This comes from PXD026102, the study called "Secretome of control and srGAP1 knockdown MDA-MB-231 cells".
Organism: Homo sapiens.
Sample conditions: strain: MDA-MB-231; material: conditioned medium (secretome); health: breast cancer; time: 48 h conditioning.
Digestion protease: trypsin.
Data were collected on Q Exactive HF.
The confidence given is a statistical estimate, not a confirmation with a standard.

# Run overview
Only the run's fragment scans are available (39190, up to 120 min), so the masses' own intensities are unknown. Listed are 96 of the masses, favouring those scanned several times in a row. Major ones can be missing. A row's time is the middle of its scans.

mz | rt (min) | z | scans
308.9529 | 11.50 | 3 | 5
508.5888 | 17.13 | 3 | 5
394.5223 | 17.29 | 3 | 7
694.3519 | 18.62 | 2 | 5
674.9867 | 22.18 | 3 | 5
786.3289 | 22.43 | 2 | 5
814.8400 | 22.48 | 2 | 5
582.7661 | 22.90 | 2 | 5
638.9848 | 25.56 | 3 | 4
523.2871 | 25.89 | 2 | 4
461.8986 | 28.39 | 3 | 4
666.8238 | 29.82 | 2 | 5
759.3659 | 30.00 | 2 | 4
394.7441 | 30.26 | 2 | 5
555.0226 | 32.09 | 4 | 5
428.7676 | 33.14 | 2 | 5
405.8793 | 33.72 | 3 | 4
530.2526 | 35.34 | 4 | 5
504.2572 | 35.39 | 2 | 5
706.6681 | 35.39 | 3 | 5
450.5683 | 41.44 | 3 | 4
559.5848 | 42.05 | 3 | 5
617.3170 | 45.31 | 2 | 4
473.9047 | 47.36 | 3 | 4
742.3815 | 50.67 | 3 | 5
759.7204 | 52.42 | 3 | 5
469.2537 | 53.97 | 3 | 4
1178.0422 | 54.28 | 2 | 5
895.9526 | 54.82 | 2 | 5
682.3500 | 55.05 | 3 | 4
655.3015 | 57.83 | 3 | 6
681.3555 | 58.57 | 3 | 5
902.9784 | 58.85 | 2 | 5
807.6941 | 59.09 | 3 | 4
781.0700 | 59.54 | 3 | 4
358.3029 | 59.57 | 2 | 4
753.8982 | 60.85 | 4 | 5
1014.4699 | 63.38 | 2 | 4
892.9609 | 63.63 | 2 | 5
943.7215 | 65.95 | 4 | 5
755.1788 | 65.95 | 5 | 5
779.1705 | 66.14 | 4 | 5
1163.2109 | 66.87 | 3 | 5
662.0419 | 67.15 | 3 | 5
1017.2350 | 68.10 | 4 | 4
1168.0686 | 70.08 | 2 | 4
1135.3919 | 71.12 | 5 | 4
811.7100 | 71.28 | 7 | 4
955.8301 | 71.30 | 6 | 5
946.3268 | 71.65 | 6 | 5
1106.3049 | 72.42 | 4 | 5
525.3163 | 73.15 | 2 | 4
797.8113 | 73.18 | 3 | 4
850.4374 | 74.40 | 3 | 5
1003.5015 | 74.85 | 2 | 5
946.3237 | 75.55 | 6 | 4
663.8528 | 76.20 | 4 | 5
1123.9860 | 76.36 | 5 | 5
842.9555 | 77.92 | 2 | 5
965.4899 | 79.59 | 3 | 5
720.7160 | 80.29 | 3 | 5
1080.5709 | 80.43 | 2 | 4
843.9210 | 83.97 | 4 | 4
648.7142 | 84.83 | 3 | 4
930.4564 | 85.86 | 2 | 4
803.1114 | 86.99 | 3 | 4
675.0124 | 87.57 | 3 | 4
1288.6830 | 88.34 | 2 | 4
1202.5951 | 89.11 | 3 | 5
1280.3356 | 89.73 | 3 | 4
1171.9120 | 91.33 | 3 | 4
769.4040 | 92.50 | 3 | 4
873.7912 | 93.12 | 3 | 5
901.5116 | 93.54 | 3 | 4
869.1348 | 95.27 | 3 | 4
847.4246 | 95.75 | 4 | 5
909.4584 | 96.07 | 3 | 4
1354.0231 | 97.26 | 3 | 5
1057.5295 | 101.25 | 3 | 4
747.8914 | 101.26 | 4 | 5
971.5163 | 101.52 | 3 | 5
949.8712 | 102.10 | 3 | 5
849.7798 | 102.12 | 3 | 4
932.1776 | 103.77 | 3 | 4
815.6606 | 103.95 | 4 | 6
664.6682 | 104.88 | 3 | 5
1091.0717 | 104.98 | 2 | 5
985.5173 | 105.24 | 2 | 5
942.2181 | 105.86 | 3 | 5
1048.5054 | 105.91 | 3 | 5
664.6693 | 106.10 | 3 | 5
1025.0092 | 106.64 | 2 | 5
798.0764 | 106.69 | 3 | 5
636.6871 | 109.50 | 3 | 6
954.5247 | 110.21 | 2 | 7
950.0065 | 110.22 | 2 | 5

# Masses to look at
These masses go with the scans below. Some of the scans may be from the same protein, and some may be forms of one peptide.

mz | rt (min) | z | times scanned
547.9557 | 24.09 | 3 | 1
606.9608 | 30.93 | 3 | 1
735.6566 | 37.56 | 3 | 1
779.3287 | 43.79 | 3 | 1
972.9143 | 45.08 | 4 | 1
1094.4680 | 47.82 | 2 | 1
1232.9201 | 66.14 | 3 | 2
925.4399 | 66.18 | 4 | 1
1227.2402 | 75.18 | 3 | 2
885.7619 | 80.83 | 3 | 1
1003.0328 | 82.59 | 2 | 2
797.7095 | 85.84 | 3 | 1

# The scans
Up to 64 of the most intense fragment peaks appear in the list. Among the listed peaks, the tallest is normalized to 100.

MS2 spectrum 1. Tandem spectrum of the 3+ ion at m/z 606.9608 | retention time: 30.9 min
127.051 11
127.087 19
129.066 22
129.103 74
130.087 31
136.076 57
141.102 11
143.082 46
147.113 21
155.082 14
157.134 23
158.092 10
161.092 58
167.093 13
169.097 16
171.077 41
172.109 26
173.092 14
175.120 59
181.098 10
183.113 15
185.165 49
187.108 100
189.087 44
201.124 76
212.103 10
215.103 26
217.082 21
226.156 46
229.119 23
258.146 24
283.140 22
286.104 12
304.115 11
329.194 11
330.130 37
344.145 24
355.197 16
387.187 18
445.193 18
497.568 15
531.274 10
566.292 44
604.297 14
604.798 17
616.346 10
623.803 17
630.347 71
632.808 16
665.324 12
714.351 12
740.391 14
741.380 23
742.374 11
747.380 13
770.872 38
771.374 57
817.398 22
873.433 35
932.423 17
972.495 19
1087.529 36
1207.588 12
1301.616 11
ID: TSTDLDVDVDQPKEEK
Posterior probability: 90%
From: Latent-transforming growth factor beta-binding protein 1 (LTBP1, Q14766)
Marked peaks:
127.051 11 none
127.087 19 none
129.066 22 none
129.103 74 y1-H2O
130.087 31 y1-NH3
136.076 57 none
141.102 11 none
143.082 46 none
147.113 21 y1
155.082 14 none
157.134 23 none
158.092 10 none
161.092 58 a2
167.093 13 none
169.097 16 none
171.077 41 b2-H2O
172.109 26 none
173.092 14 none
175.120 59 none
181.098 10 none
183.113 15 none
185.165 49 none
187.108 100 none
189.087 44 b2
201.124 76 none
212.103 10 none
215.103 26 none
217.082 21 none
226.156 46 none
229.119 23 none
258.146 24 y2-H2O
283.140 22 none
286.104 12 int. STD-H2O
304.115 11 int. STD
329.194 11 none
330.130 37 int. DVD
344.145 24 int. DLD
355.197 16 int. PKE
387.187 18 y3-H2O
445.193 18 int. TDLD
497.568 15 none
531.274 10 none
566.292 44 none
604.297 14 none
604.798 17 none
616.346 10 none
623.803 17 none
630.347 71 y5
632.808 16 none
665.324 12 none
714.351 12 none
740.391 14 y6-H2O
741.380 23 y6-NH3
742.374 11 none
747.380 13 none
770.872 38 none
771.374 57 none
817.398 22 none
873.433 35 y7
932.423 17 none
972.495 19 y8
1087.529 36 y9
1207.588 12 none
1301.616 11 y11

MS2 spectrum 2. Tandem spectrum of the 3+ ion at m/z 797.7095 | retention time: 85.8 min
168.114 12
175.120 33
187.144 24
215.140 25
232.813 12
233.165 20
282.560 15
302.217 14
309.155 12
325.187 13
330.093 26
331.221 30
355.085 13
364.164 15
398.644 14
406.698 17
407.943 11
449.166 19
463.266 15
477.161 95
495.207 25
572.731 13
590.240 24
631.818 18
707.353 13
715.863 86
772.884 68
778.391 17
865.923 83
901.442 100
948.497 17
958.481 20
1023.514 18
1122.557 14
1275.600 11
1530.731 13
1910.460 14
ID: C[Pyro-carbamidomethyl]WFLAWNPAGTLLASC[Carbamidomethyl]GGDRR
Posterior probability: 40%
From: Probable cytosolic iron-sulfur protein assembly protein CIAO1 (CIAO1, O76071), if the peptide is right
Marked peaks:
168.114 12 none
175.120 33 y1
187.144 24 int. TL-CO
215.140 25 int. TL
232.813 12 none
233.165 20 none
282.560 15 none
302.217 14 none
309.155 12 none
325.187 13 none
330.093 26 b2
331.221 30 y2
355.085 13 none
364.164 15 none
398.644 14 none
406.698 17 none
407.943 11 none
449.166 19 a3
463.266 15 none
477.161 95 b3
495.207 25 none
572.731 13 none
590.240 24 b4
631.818 18 y12^2+
707.353 13 y14-NH3^2+
715.863 86 y14^2+
772.884 68 y15^2+
778.391 17 none
865.923 83 y16^2+
901.442 100 y17^2+
948.497 17 none
958.481 20 none
1023.514 18 none
1122.557 14 none
1275.600 11 none
1530.731 13 none
1910.460 14 none

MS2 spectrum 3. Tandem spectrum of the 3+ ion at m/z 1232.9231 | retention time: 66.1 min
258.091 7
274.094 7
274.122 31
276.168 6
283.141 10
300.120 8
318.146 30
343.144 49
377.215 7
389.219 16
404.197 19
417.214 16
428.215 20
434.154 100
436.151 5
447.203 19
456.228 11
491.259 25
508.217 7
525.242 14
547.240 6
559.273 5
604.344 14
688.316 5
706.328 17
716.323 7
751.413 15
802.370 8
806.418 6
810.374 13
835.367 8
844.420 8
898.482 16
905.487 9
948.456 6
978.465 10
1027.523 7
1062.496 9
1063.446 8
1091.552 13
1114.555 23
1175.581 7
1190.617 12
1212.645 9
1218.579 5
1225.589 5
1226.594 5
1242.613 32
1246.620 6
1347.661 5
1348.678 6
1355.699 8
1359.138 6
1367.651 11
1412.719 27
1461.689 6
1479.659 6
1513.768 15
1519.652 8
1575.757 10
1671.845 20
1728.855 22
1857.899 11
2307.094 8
ID: C[Carbamidomethyl]LC[Carbamidomethyl]LPGYVPSDKPNYC[Carbamidomethyl]TPLNTALNLEKDSDLE
Posterior probability: 90%
From: Latent-transforming growth factor beta-binding protein 1 (LTBP1, Q14766)
Marked peaks:
258.091 7 none
274.094 7 none
274.122 31 b2
276.168 6 none
283.141 10 none
300.120 8 int. PSD
318.146 30 int. PGY
343.144 49 none
377.215 7 none
389.219 16 none
404.197 19 none
417.214 16 int. PGYV
428.215 20 int. PSDK
434.154 100 b3
436.151 5 none
447.203 19 none
456.228 11 none
491.259 25 none
508.217 7 none
525.242 14 none
547.240 6 b4
559.273 5 none
604.344 14 none
688.316 5 y6-H2O
706.328 17 y6
716.323 7 none
751.413 15 none
802.370 8 none
806.418 6 none
810.374 13 none
835.367 8 y7
844.420 8 none
898.482 16 none
905.487 9 none
948.456 6 y8
978.465 10 none
1027.523 7 none
1062.496 9 y9
1063.446 8 none
1091.552 13 none
1114.555 23 none
1175.581 7 y10
1190.617 12 none
1212.645 9 none
1218.579 5 none
1225.589 5 none
1226.594 5 none
1242.613 32 none
1246.620 6 y11
1347.661 5 y12
1348.678 6 none
1355.699 8 none
1359.138 6 y24-NH3^2+
1367.651 11 y24^2+
1412.719 27 none
1461.689 6 none
1479.659 6 none
1513.768 15 none
1519.652 8 none
1575.757 10 y28^2+
1671.845 20 y15
1728.855 22 none
1857.899 11 none
2307.094 8 y20

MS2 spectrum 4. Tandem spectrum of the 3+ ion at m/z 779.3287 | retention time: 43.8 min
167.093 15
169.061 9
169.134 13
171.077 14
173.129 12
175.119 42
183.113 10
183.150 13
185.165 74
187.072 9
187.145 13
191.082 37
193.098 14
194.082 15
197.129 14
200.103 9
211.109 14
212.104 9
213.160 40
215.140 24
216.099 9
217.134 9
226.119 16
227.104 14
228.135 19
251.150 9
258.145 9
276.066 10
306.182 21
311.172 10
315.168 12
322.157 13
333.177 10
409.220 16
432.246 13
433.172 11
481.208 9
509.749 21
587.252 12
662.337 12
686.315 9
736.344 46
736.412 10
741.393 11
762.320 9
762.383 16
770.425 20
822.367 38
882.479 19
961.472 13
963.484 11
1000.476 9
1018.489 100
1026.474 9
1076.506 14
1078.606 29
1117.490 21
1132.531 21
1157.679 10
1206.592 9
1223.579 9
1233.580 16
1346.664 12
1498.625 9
ID: VQEGYTC[Carbamidomethyl]DC[Carbamidomethyl]FDGYH[Carbamidomethyl]LDTAK
Posterior probability: 25%
Competing matches: VQEGYTC[Carbamidomethyl]DC[Carbamidomethyl]FDGYHLD[Carbamidomethyl]TAK - 5%
The site of the modification is ambiguous.
From: Latent-transforming growth factor beta-binding protein 1 (LTBP1, Q14766), if the peptide is right
Marked peaks, assuming the first:
167.093 15 none
169.061 9 none
169.134 13 none
171.077 14 none
173.129 12 none
175.119 42 none
183.113 10 none
183.150 13 none
185.165 74 none
187.072 9 none
187.145 13 none
191.082 37 none
193.098 14 none
194.082 15 none
197.129 14 none
200.103 9 none
211.109 14 b2-NH3
212.104 9 none
213.160 40 none
215.140 24 none
216.099 9 none
217.134 9 none
226.119 16 none
227.104 14 none
228.135 19 b2
251.150 9 none
258.145 9 none
276.066 10 none
306.182 21 none
311.172 10 none
315.168 12 none
322.157 13 none
333.177 10 none
409.220 16 none
432.246 13 none
433.172 11 none
481.208 9 none
509.749 21 none
587.252 12 none
662.337 12 none
686.315 9 none
736.344 46 none
736.412 10 none
741.393 11 y6
762.320 9 none
762.383 16 none
770.425 20 none
822.367 38 none
882.479 19 none
961.472 13 y8
963.484 11 none
1000.476 9 none
1018.489 100 none
1026.474 9 none
1076.506 14 y9
1078.606 29 none
1117.490 21 none
1132.531 21 none
1157.679 10 none
1206.592 9 none
1223.579 9 y10
1233.580 16 none
1346.664 12 none
1498.625 9 y12

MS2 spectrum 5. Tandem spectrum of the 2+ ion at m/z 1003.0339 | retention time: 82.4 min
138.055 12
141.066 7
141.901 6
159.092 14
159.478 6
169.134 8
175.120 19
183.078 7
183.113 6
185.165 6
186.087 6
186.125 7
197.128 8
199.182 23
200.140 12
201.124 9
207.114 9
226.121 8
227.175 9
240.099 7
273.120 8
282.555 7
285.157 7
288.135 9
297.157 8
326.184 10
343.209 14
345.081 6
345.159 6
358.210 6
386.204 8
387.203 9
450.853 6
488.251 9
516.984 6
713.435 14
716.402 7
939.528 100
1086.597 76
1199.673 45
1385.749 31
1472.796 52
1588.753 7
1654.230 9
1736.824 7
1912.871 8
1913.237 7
ID: FSANLSWLFPELSGLPAR
Posterior probability: 90%
From: Putative hydroxypyruvate isomerase (HYI, Q5T013)
Marked peaks:
138.055 12 none
141.066 7 none
141.901 6 none
159.092 14 W immonium
159.478 6 none
169.134 8 none
175.120 19 y1
183.078 7 none
183.113 6 int. LS-H2O
185.165 6 none
186.087 6 int. AN
186.125 7 none
197.128 8 none
199.182 23 none
200.140 12 none
201.124 9 int. LS
207.114 9 a2
226.121 8 none
227.175 9 none
240.099 7 none
273.120 8 int. SAN
282.555 7 none
285.157 7 none
288.135 9 b3-H2O
297.157 8 none
326.184 10 y3-NH3
343.209 14 y3
345.081 6 none
345.159 6 none
358.210 6 none
386.204 8 int. SANL
387.203 9 int. LSW
450.853 6 none
488.251 9 none
516.984 6 none
713.435 14 y7
716.402 7 none
939.528 100 y9
1086.597 76 y10
1199.673 45 y11
1385.749 31 y12
1472.796 52 y13
1588.753 7 none
1654.230 9 none
1736.824 7 none
1912.871 8 none
1913.237 7 none

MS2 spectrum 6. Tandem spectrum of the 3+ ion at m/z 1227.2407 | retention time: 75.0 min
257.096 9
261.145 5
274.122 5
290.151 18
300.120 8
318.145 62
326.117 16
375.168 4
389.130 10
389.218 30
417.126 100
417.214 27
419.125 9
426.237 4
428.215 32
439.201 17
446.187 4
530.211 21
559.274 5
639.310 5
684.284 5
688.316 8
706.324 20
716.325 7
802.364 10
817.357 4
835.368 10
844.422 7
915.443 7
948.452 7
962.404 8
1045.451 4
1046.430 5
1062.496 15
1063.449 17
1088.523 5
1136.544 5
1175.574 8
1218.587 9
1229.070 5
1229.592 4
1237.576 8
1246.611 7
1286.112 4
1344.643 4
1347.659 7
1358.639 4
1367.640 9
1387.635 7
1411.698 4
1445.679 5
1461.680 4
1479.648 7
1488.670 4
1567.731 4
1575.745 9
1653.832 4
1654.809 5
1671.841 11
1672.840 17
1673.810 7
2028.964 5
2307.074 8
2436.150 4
Against scan 3, this peptide measures about 17.05 Da lighter. The peaks in common include that scan's y9, y10, y11, y12, y15, y20, y24^2+ and y28^2+.
ID: C[Pyro-carbamidomethyl]LC[Carbamidomethyl]LPGYVPSDKPNYC[Carbamidomethyl]TPLNTALNLEKDSDLE
Posterior probability: 75%
From: Latent-transforming growth factor beta-binding protein 1 (LTBP1, Q14766), if the peptide is right
Marked peaks:
257.096 9 b2
261.145 5 y2
274.122 5 int. LC[Carbamidomethyl]
290.151 18 none
300.120 8 int. PSD
318.145 62 int. PGY
326.117 16 none
375.168 4 int. PNY
389.130 10 a3
389.218 30 none
417.126 100 b3
417.214 27 int. PGYV
419.125 9 none
426.237 4 int. TPLN
428.215 32 int. PSDK
439.201 17 none
446.187 4 int. KDSD
530.211 21 b4
559.274 5 none
639.310 5 int. PSDKPN
684.284 5 b6
688.316 8 y6-H2O
706.324 20 y6
716.325 7 none
802.364 10 none
817.357 4 y7-H2O
835.368 10 y7
844.422 7 none
915.443 7 none
948.452 7 y8
962.404 8 none
1045.451 4 y9-NH3
1046.430 5 none
1062.496 15 y9
1063.449 17 none
1088.523 5 y29^3+
1136.544 5 none
1175.574 8 y10
1218.587 9 none
1229.070 5 none
1229.592 4 y11-NH3
1237.576 8 none
1246.611 7 y11
1286.112 4 none
1344.643 4 none
1347.659 7 y12
1358.639 4 y24-H2O^2+
1367.640 9 y24^2+
1387.635 7 none
1411.698 4 none
1445.679 5 none
1461.680 4 none
1479.648 7 none
1488.670 4 none
1567.731 4 none
1575.745 9 y28^2+
1653.832 4 y15-H2O
1654.809 5 y15-NH3
1671.841 11 y15
1672.840 17 y15 isotope
1673.810 7 none
2028.964 5 none
2307.074 8 y20
2436.150 4 none

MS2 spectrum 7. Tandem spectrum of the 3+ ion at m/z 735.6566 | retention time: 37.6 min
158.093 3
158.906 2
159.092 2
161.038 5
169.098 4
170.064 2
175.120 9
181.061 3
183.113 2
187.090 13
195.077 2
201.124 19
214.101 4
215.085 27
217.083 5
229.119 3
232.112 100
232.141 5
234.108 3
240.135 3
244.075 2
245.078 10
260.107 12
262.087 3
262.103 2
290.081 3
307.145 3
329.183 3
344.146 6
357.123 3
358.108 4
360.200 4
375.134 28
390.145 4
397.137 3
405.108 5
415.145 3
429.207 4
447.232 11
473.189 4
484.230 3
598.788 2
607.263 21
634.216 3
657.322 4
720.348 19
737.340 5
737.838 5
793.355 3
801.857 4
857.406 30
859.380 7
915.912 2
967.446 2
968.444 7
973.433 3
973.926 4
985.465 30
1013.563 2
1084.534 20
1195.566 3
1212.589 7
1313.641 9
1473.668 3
ID: C[Carbamidomethyl]VDIDEC[Carbamidomethyl]TQVQHLC[Carbamidomethyl]SQGR
Posterior probability: 99%
From: Latent-transforming growth factor beta-binding protein 1 (LTBP1, Q14766)
Marked peaks:
158.093 3 y1-NH3
158.906 2 none
159.092 2 none
161.038 5 none
169.098 4 none
170.064 2 none
175.120 9 y1
181.061 3 none
183.113 2 none
187.090 13 none
195.077 2 none
201.124 19 int. DI-CO
214.101 4 none
215.085 27 none
217.083 5 int. DE-CO
229.119 3 int. DI
232.112 100 a2
232.141 5 y2
234.108 3 none
240.135 3 none
244.075 2 int. C[Carbamidomethyl]T-H2O
245.078 10 int. DE
260.107 12 b2
262.087 3 int. C[Carbamidomethyl]T
262.103 2 none
290.081 3 int. EC[Carbamidomethyl]
307.145 3 none
329.183 3 int. TQV
344.146 6 int. DID
357.123 3 b3-H2O
358.108 4 none
360.200 4 y3
375.134 28 b3
390.145 4 int. C[Carbamidomethyl]TQ
397.137 3 none
405.108 5 int. DEC[Carbamidomethyl]
415.145 3 none
429.207 4 y7^2+
447.232 11 y4
473.189 4 int. DIDE
484.230 3 y8-H2O^2+
598.788 2 none
607.263 21 y5
634.216 3 none
657.322 4 y11^2+
720.348 19 y6
737.340 5 y12^2+
737.838 5 y12^2+ isotope
793.355 3 y13-NH3^2+
801.857 4 y13^2+
857.406 30 y7
859.380 7 y14^2+
915.912 2 y15^2+
967.446 2 y8-H2O
968.444 7 y8-NH3
973.433 3 y16^2+
973.926 4 y16^2+ isotope
985.465 30 y8
1013.563 2 none
1084.534 20 y9
1195.566 3 y10-NH3
1212.589 7 y10
1313.641 9 y11
1473.668 3 y12

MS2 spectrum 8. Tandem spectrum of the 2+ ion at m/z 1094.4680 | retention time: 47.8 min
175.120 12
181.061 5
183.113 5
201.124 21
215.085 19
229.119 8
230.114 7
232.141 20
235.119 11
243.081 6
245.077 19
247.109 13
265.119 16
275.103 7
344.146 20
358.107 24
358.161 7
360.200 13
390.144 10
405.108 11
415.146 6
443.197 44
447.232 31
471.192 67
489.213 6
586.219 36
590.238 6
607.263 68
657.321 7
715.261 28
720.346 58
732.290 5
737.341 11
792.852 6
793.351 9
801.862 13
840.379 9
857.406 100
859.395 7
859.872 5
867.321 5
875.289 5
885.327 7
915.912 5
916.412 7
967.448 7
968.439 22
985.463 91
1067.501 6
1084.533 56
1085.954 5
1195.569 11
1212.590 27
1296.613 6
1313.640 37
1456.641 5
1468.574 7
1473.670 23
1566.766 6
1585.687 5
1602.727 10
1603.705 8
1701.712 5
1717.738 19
Against scan 7, this peptide measures about 17.03 Da lighter. The peaks in common include scan 7's y9, y10, y11, y11^2+, y12, y12^2+, y13^2+ and y15^2+. Moved by the same mass: that scan's b2 to 243.08, b3 to 358.11.
ID: C[Pyro-carbamidomethyl]VDIDEC[Carbamidomethyl]TQVQHLC[Carbamidomethyl]SQGR
Posterior probability: 75%
From: Latent-transforming growth factor beta-binding protein 1 (LTBP1, Q14766), if the peptide is right
Marked peaks:
175.120 12 y1
181.061 5 none
183.113 5 none
201.124 21 int. DI-CO
215.085 19 a2
229.119 8 int. DI
230.114 7 int. TQ
232.141 20 y2
235.119 11 none
243.081 6 b2
245.077 19 int. DE
247.109 13 none
265.119 16 none
275.103 7 none
344.146 20 int. DID
358.107 24 b3
358.161 7 int. IDE
360.200 13 y3
390.144 10 int. C[Carbamidomethyl]TQ
405.108 11 int. DEC[Carbamidomethyl]
415.146 6 none
443.197 44 a4
447.232 31 y4
471.192 67 b4
489.213 6 int. C[Carbamidomethyl]TQV
586.219 36 b5
590.238 6 y5-NH3
607.263 68 y5
657.321 7 y11^2+
715.261 28 b6
720.346 58 y6
732.290 5 none
737.341 11 y12^2+
792.852 6 y13-H2O^2+
793.351 9 y13-NH3^2+
801.862 13 y13^2+
840.379 9 y7-NH3
857.406 100 y7
859.395 7 none
859.872 5 none
867.321 5 none
875.289 5 b7
885.327 7 none
915.912 5 y15^2+
916.412 7 y15^2+ isotope
967.448 7 y8-H2O
968.439 22 y8-NH3
985.463 91 y8
1067.501 6 y9-NH3
1084.533 56 y9
1085.954 5 p-NH3^2+
1195.569 11 y10-NH3
1212.590 27 y10
1296.613 6 y11-NH3
1313.640 37 y11
1456.641 5 y12-NH3
1468.574 7 b12
1473.670 23 y12
1566.766 6 none
1585.687 5 y13-NH3
1602.727 10 y13
1603.705 8 none
1701.712 5 none
1717.738 19 y14

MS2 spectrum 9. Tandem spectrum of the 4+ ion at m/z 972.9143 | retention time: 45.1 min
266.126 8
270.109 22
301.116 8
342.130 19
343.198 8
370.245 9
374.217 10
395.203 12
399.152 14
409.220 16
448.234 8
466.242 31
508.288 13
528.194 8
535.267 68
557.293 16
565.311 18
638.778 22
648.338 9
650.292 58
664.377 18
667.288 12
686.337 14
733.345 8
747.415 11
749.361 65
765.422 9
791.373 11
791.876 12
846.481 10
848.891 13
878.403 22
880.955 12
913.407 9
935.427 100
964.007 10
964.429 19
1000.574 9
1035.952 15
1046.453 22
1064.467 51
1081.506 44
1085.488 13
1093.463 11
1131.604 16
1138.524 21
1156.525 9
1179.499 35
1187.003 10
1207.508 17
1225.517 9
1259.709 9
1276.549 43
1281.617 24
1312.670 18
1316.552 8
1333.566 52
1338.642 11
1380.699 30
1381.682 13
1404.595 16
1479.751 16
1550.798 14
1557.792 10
ID: KVDVDEYDENKFVDEEDGGDGQAGPDEGEVDSC[Carbamidomethyl]LR as its M+1 isotope
Posterior probability: 75%
From: Actin-related protein 2/3 complex subunit 5 (ARPC5, O15511), if the peptide is right
Marked peaks:
266.126 8 none
270.109 22 int. GPD
301.116 8 int. DGQ
342.130 19 int. PDE
343.198 8 b3
370.245 9 none
374.217 10 none
395.203 12 none
399.152 14 int. GPDE
409.220 16 none
448.234 8 y3
466.242 31 none
508.288 13 none
528.194 8 int. PDEGE
535.267 68 y4
557.293 16 b5
565.311 18 none
638.778 22 y11^2+
648.338 9 none
650.292 58 y5
664.377 18 none
667.288 12 y12^2+
686.337 14 b6
733.345 8 none
747.415 11 none
749.361 65 y6
765.422 9 none
791.373 11 b13^2+
791.876 12 b13^2+ isotope
846.481 10 none
848.891 13 b14^2+
878.403 22 y7
880.955 12 none
913.407 9 b15^2+
935.427 100 y8
964.007 10 none
964.429 19 b8
1000.574 9 none
1035.952 15 none
1046.453 22 y9-H2O
1064.467 51 y9
1081.506 44 none
1085.488 13 none
1093.463 11 b9
1131.604 16 none
1138.524 21 none
1156.525 9 none
1179.499 35 y10
1187.003 10 none
1207.508 17 b10
1225.517 9 none
1259.709 9 none
1276.549 43 y11
1281.617 24 none
1312.670 18 none
1316.552 8 y12-NH3
1333.566 52 y12
1338.642 11 none
1380.699 30 none
1381.682 13 none
1404.595 16 y13
1479.751 16 none
1550.798 14 none
1557.792 10 none

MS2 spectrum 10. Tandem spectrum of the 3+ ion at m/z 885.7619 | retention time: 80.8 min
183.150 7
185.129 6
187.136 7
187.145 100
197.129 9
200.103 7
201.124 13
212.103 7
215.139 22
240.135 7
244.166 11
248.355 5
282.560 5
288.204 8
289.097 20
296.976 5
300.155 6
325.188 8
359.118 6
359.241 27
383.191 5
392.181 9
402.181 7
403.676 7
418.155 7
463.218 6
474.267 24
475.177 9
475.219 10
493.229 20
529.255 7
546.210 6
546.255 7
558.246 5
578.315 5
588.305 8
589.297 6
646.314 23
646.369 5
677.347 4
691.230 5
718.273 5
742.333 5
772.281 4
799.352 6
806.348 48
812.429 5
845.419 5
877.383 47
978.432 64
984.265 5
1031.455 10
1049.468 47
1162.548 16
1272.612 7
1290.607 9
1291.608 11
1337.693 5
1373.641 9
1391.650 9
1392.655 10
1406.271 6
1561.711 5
ID: TIYDIAWC[Carbamidomethyl]QLTGALATAC[Carbamidomethyl]GDDAIR
Posterior probability: 99%
From: Probable cytosolic iron-sulfur protein assembly protein CIAO1 (CIAO1, O76071)
Marked peaks:
183.150 7 none
185.129 6 int. IA
187.136 7 none
187.145 100 a2
197.129 9 b2-H2O
200.103 7 none
201.124 13 none
212.103 7 none
215.139 22 b2
240.135 7 none
244.166 11 none
248.355 5 none
282.560 5 none
288.204 8 y2
289.097 20 int. C[Carbamidomethyl]Q
296.976 5 none
300.155 6 int. DIA
325.188 8 none
359.118 6 int. GDDA
359.241 27 y3
383.191 5 none
392.181 9 int. IYD
402.181 7 int. C[Carbamidomethyl]QL
403.676 7 y7^2+
418.155 7 int. AWC[Carbamidomethyl]
463.218 6 int. YDIA
474.267 24 y4
475.177 9 int. WC[Carbamidomethyl]Q
475.219 10 b4-H2O
493.229 20 b4
529.255 7 none
546.210 6 int. AWC[Carbamidomethyl]Q
546.255 7 none
558.246 5 none
578.315 5 none
588.305 8 b5-H2O
589.297 6 y5
646.314 23 y6
646.369 5 none
677.347 4 b6
691.230 5 none
718.273 5 none
742.333 5 none
772.281 4 none
799.352 6 none
806.348 48 y7
812.429 5 none
845.419 5 b7-H2O
877.383 47 y8
978.432 64 y9
984.265 5 none
1031.455 10 y10-H2O
1049.468 47 y10
1162.548 16 y11
1272.612 7 y13-H2O
1290.607 9 y13
1291.608 11 y13 isotope
1337.693 5 none
1373.641 9 y14-H2O
1391.650 9 y14
1392.655 10 y14 isotope
1406.271 6 none
1561.711 5 none

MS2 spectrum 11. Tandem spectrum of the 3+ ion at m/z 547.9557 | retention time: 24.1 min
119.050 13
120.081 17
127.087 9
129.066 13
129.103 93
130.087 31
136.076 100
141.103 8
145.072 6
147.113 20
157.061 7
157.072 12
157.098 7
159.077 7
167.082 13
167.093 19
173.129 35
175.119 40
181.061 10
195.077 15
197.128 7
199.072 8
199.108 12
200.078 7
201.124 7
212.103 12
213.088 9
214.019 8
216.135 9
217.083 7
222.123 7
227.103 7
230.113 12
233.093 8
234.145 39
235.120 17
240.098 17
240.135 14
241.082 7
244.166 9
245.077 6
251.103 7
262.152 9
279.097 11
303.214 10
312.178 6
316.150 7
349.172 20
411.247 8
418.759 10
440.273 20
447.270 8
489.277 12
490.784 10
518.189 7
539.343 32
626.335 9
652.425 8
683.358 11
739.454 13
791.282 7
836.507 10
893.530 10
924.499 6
ID: HPPEASVQIH[Carbamidomethyl]QVSR
Posterior probability: 40%
From: Latent-transforming growth factor beta-binding protein 1 (LTBP1, Q14766), if the peptide is right
Marked peaks:
119.050 13 none
120.081 17 none
127.087 9 none
129.066 13 none
129.103 93 none
130.087 31 none
136.076 100 none
141.103 8 none
145.072 6 none
147.113 20 none
157.061 7 none
157.072 12 none
157.098 7 none
159.077 7 none
167.082 13 none
167.093 19 none
173.129 35 none
175.119 40 y1
181.061 10 none
195.077 15 none
197.128 7 none
199.072 8 none
199.108 12 none
200.078 7 none
201.124 7 none
212.103 12 none
213.088 9 none
214.019 8 none
216.135 9 none
217.083 7 none
222.123 7 none
227.103 7 none
230.113 12 none
233.093 8 none
234.145 39 none
235.120 17 b2
240.098 17 none
240.135 14 none
241.082 7 none
244.166 9 none
245.077 6 none
251.103 7 none
262.152 9 y2
279.097 11 none
303.214 10 none
312.178 6 none
316.150 7 none
349.172 20 none
411.247 8 none
418.759 10 none
440.273 20 none
447.270 8 none
489.277 12 y4
490.784 10 none
518.189 7 none
539.343 32 none
626.335 9 none
652.425 8 none
683.358 11 y5
739.454 13 none
791.282 7 none
836.507 10 none
893.530 10 none
924.499 6 y7

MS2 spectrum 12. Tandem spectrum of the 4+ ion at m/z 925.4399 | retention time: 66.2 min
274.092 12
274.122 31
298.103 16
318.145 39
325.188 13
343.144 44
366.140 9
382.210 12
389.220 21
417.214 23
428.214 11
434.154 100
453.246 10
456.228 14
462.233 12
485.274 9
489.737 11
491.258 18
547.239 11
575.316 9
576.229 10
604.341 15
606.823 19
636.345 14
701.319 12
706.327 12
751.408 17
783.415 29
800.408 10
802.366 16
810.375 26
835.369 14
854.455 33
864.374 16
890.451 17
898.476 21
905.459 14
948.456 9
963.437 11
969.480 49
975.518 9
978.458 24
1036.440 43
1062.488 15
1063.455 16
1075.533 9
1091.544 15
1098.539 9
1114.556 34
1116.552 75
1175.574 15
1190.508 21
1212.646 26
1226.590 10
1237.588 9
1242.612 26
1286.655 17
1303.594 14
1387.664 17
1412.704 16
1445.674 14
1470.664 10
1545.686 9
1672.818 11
ID: C[Carbamidomethyl]LC[Carbamidomethyl]LPGYVPSDKPNYC[Carbamidomethyl]TPLNTALNLEKDSDLE as its M+2 isotope
Posterior probability: 60%
Competing matches: C[Carbamidomethyl]LC[Carbamidomethyl]LPGYVPSDKPNYC[Carbamidomethyl]TPLN[Deamidated]TALNLEKDSDLE as its M+1 isotope - 25%; C[Carbamidomethyl]LC[Carbamidomethyl]LPGYVPSDKPN[Deamidated]YC[Carbamidomethyl]TPLNTALNLEKDSDLE as its M+1 isotope - 5%
The extra dalton could be deamidation or an isotope peak.
From: Latent-transforming growth factor beta-binding protein 1 (LTBP1, Q14766)
Marked peaks, assuming the first:
274.092 12 none
274.122 31 b2
298.103 16 none
318.145 39 int. PGY
325.188 13 int. PLN
343.144 44 none
366.140 9 none
382.210 12 none
389.220 21 none
417.214 23 int. PGYV
428.214 11 int. PSDK
434.154 100 b3
453.246 10 none
456.228 14 none
462.233 12 none
485.274 9 int. NLEK
489.737 11 none
491.258 18 none
547.239 11 b4
575.316 9 none
576.229 10 none
604.341 15 none
606.823 19 none
636.345 14 none
701.319 12 b6
706.327 12 y6
751.408 17 none
783.415 29 none
800.408 10 none
802.366 16 none
810.375 26 none
835.369 14 y7
854.455 33 none
864.374 16 b7
890.451 17 none
898.476 21 none
905.459 14 none
948.456 9 y8
963.437 11 b8
969.480 49 none
975.518 9 none
978.458 24 none
1036.440 43 none
1062.488 15 y9
1063.455 16 none
1075.533 9 none
1091.544 15 none
1098.539 9 none
1114.556 34 none
1116.552 75 none
1175.574 15 y10
1190.508 21 none
1212.646 26 none
1226.590 10 none
1237.588 9 none
1242.612 26 none
1286.655 17 none
1303.594 14 none
1387.664 17 none
1412.704 16 none
1445.674 14 none
1470.664 10 b13-NH3
1545.686 9 none
1672.818 11 none

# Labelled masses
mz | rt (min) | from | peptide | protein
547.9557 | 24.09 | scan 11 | HPPEASVQIH[Carbamidomethyl]QVSR (only a guess) | LTBP1, if the peptide is right
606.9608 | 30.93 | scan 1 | TSTDLDVDVDQPKEEK | LTBP1
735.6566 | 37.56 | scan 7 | C[Carbamidomethyl]VDIDEC[Carbamidomethyl]TQVQHLC[Carbamidomethyl]SQGR | LTBP1
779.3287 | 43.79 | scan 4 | VQEGYTC[Carbamidomethyl]DC[Carbamidomethyl]FDGYH[Carbamidomethyl]LDTAK (only a guess) | LTBP1, if the peptide is right
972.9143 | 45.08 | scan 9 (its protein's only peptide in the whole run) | KVDVDEYDENKFVDEEDGGDGQAGPDEGEVDSC[Carbamidomethyl]LR as its M+1 isotope (uncertain) | ARPC5, if the peptide is right (rests on one peptide)
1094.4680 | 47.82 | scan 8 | C[Pyro-carbamidomethyl]VDIDEC[Carbamidomethyl]TQVQHLC[Carbamidomethyl]SQGR (uncertain) | LTBP1, if the peptide is right
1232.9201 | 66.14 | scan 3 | C[Carbamidomethyl]LC[Carbamidomethyl]LPGYVPSDKPNYC[Carbamidomethyl]TPLNTALNLEKDSDLE | LTBP1
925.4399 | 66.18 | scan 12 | C[Carbamidomethyl]LC[Carbamidomethyl]LPGYVPSDKPNYC[Carbamidomethyl]TPLNTALNLEKDSDLE as its M+2 isotope (uncertain) | LTBP1
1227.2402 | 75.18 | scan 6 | C[Pyro-carbamidomethyl]LC[Carbamidomethyl]LPGYVPSDKPNYC[Carbamidomethyl]TPLNTALNLEKDSDLE (uncertain) | LTBP1, if the peptide is right
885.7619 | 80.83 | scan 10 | TIYDIAWC[Carbamidomethyl]QLTGALATAC[Carbamidomethyl]GDDAIR | CIAO1
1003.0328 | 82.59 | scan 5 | FSANLSWLFPELSGLPAR | HYI
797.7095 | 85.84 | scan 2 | C[Pyro-carbamidomethyl]WFLAWNPAGTLLASC[Carbamidomethyl]GGDRR (only a guess) | CIAO1, if the peptide is right

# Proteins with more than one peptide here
- Scans 1, 3, 7 and 12: 3 peptides of Latent-transforming growth factor beta-binding protein 1 (LTBP1, Q14766). These scans cover residues 913-930, 1331-1346 and 1690-1721 of its 1721 residues. Scans 4, 6, 8 and 11 may belong here too.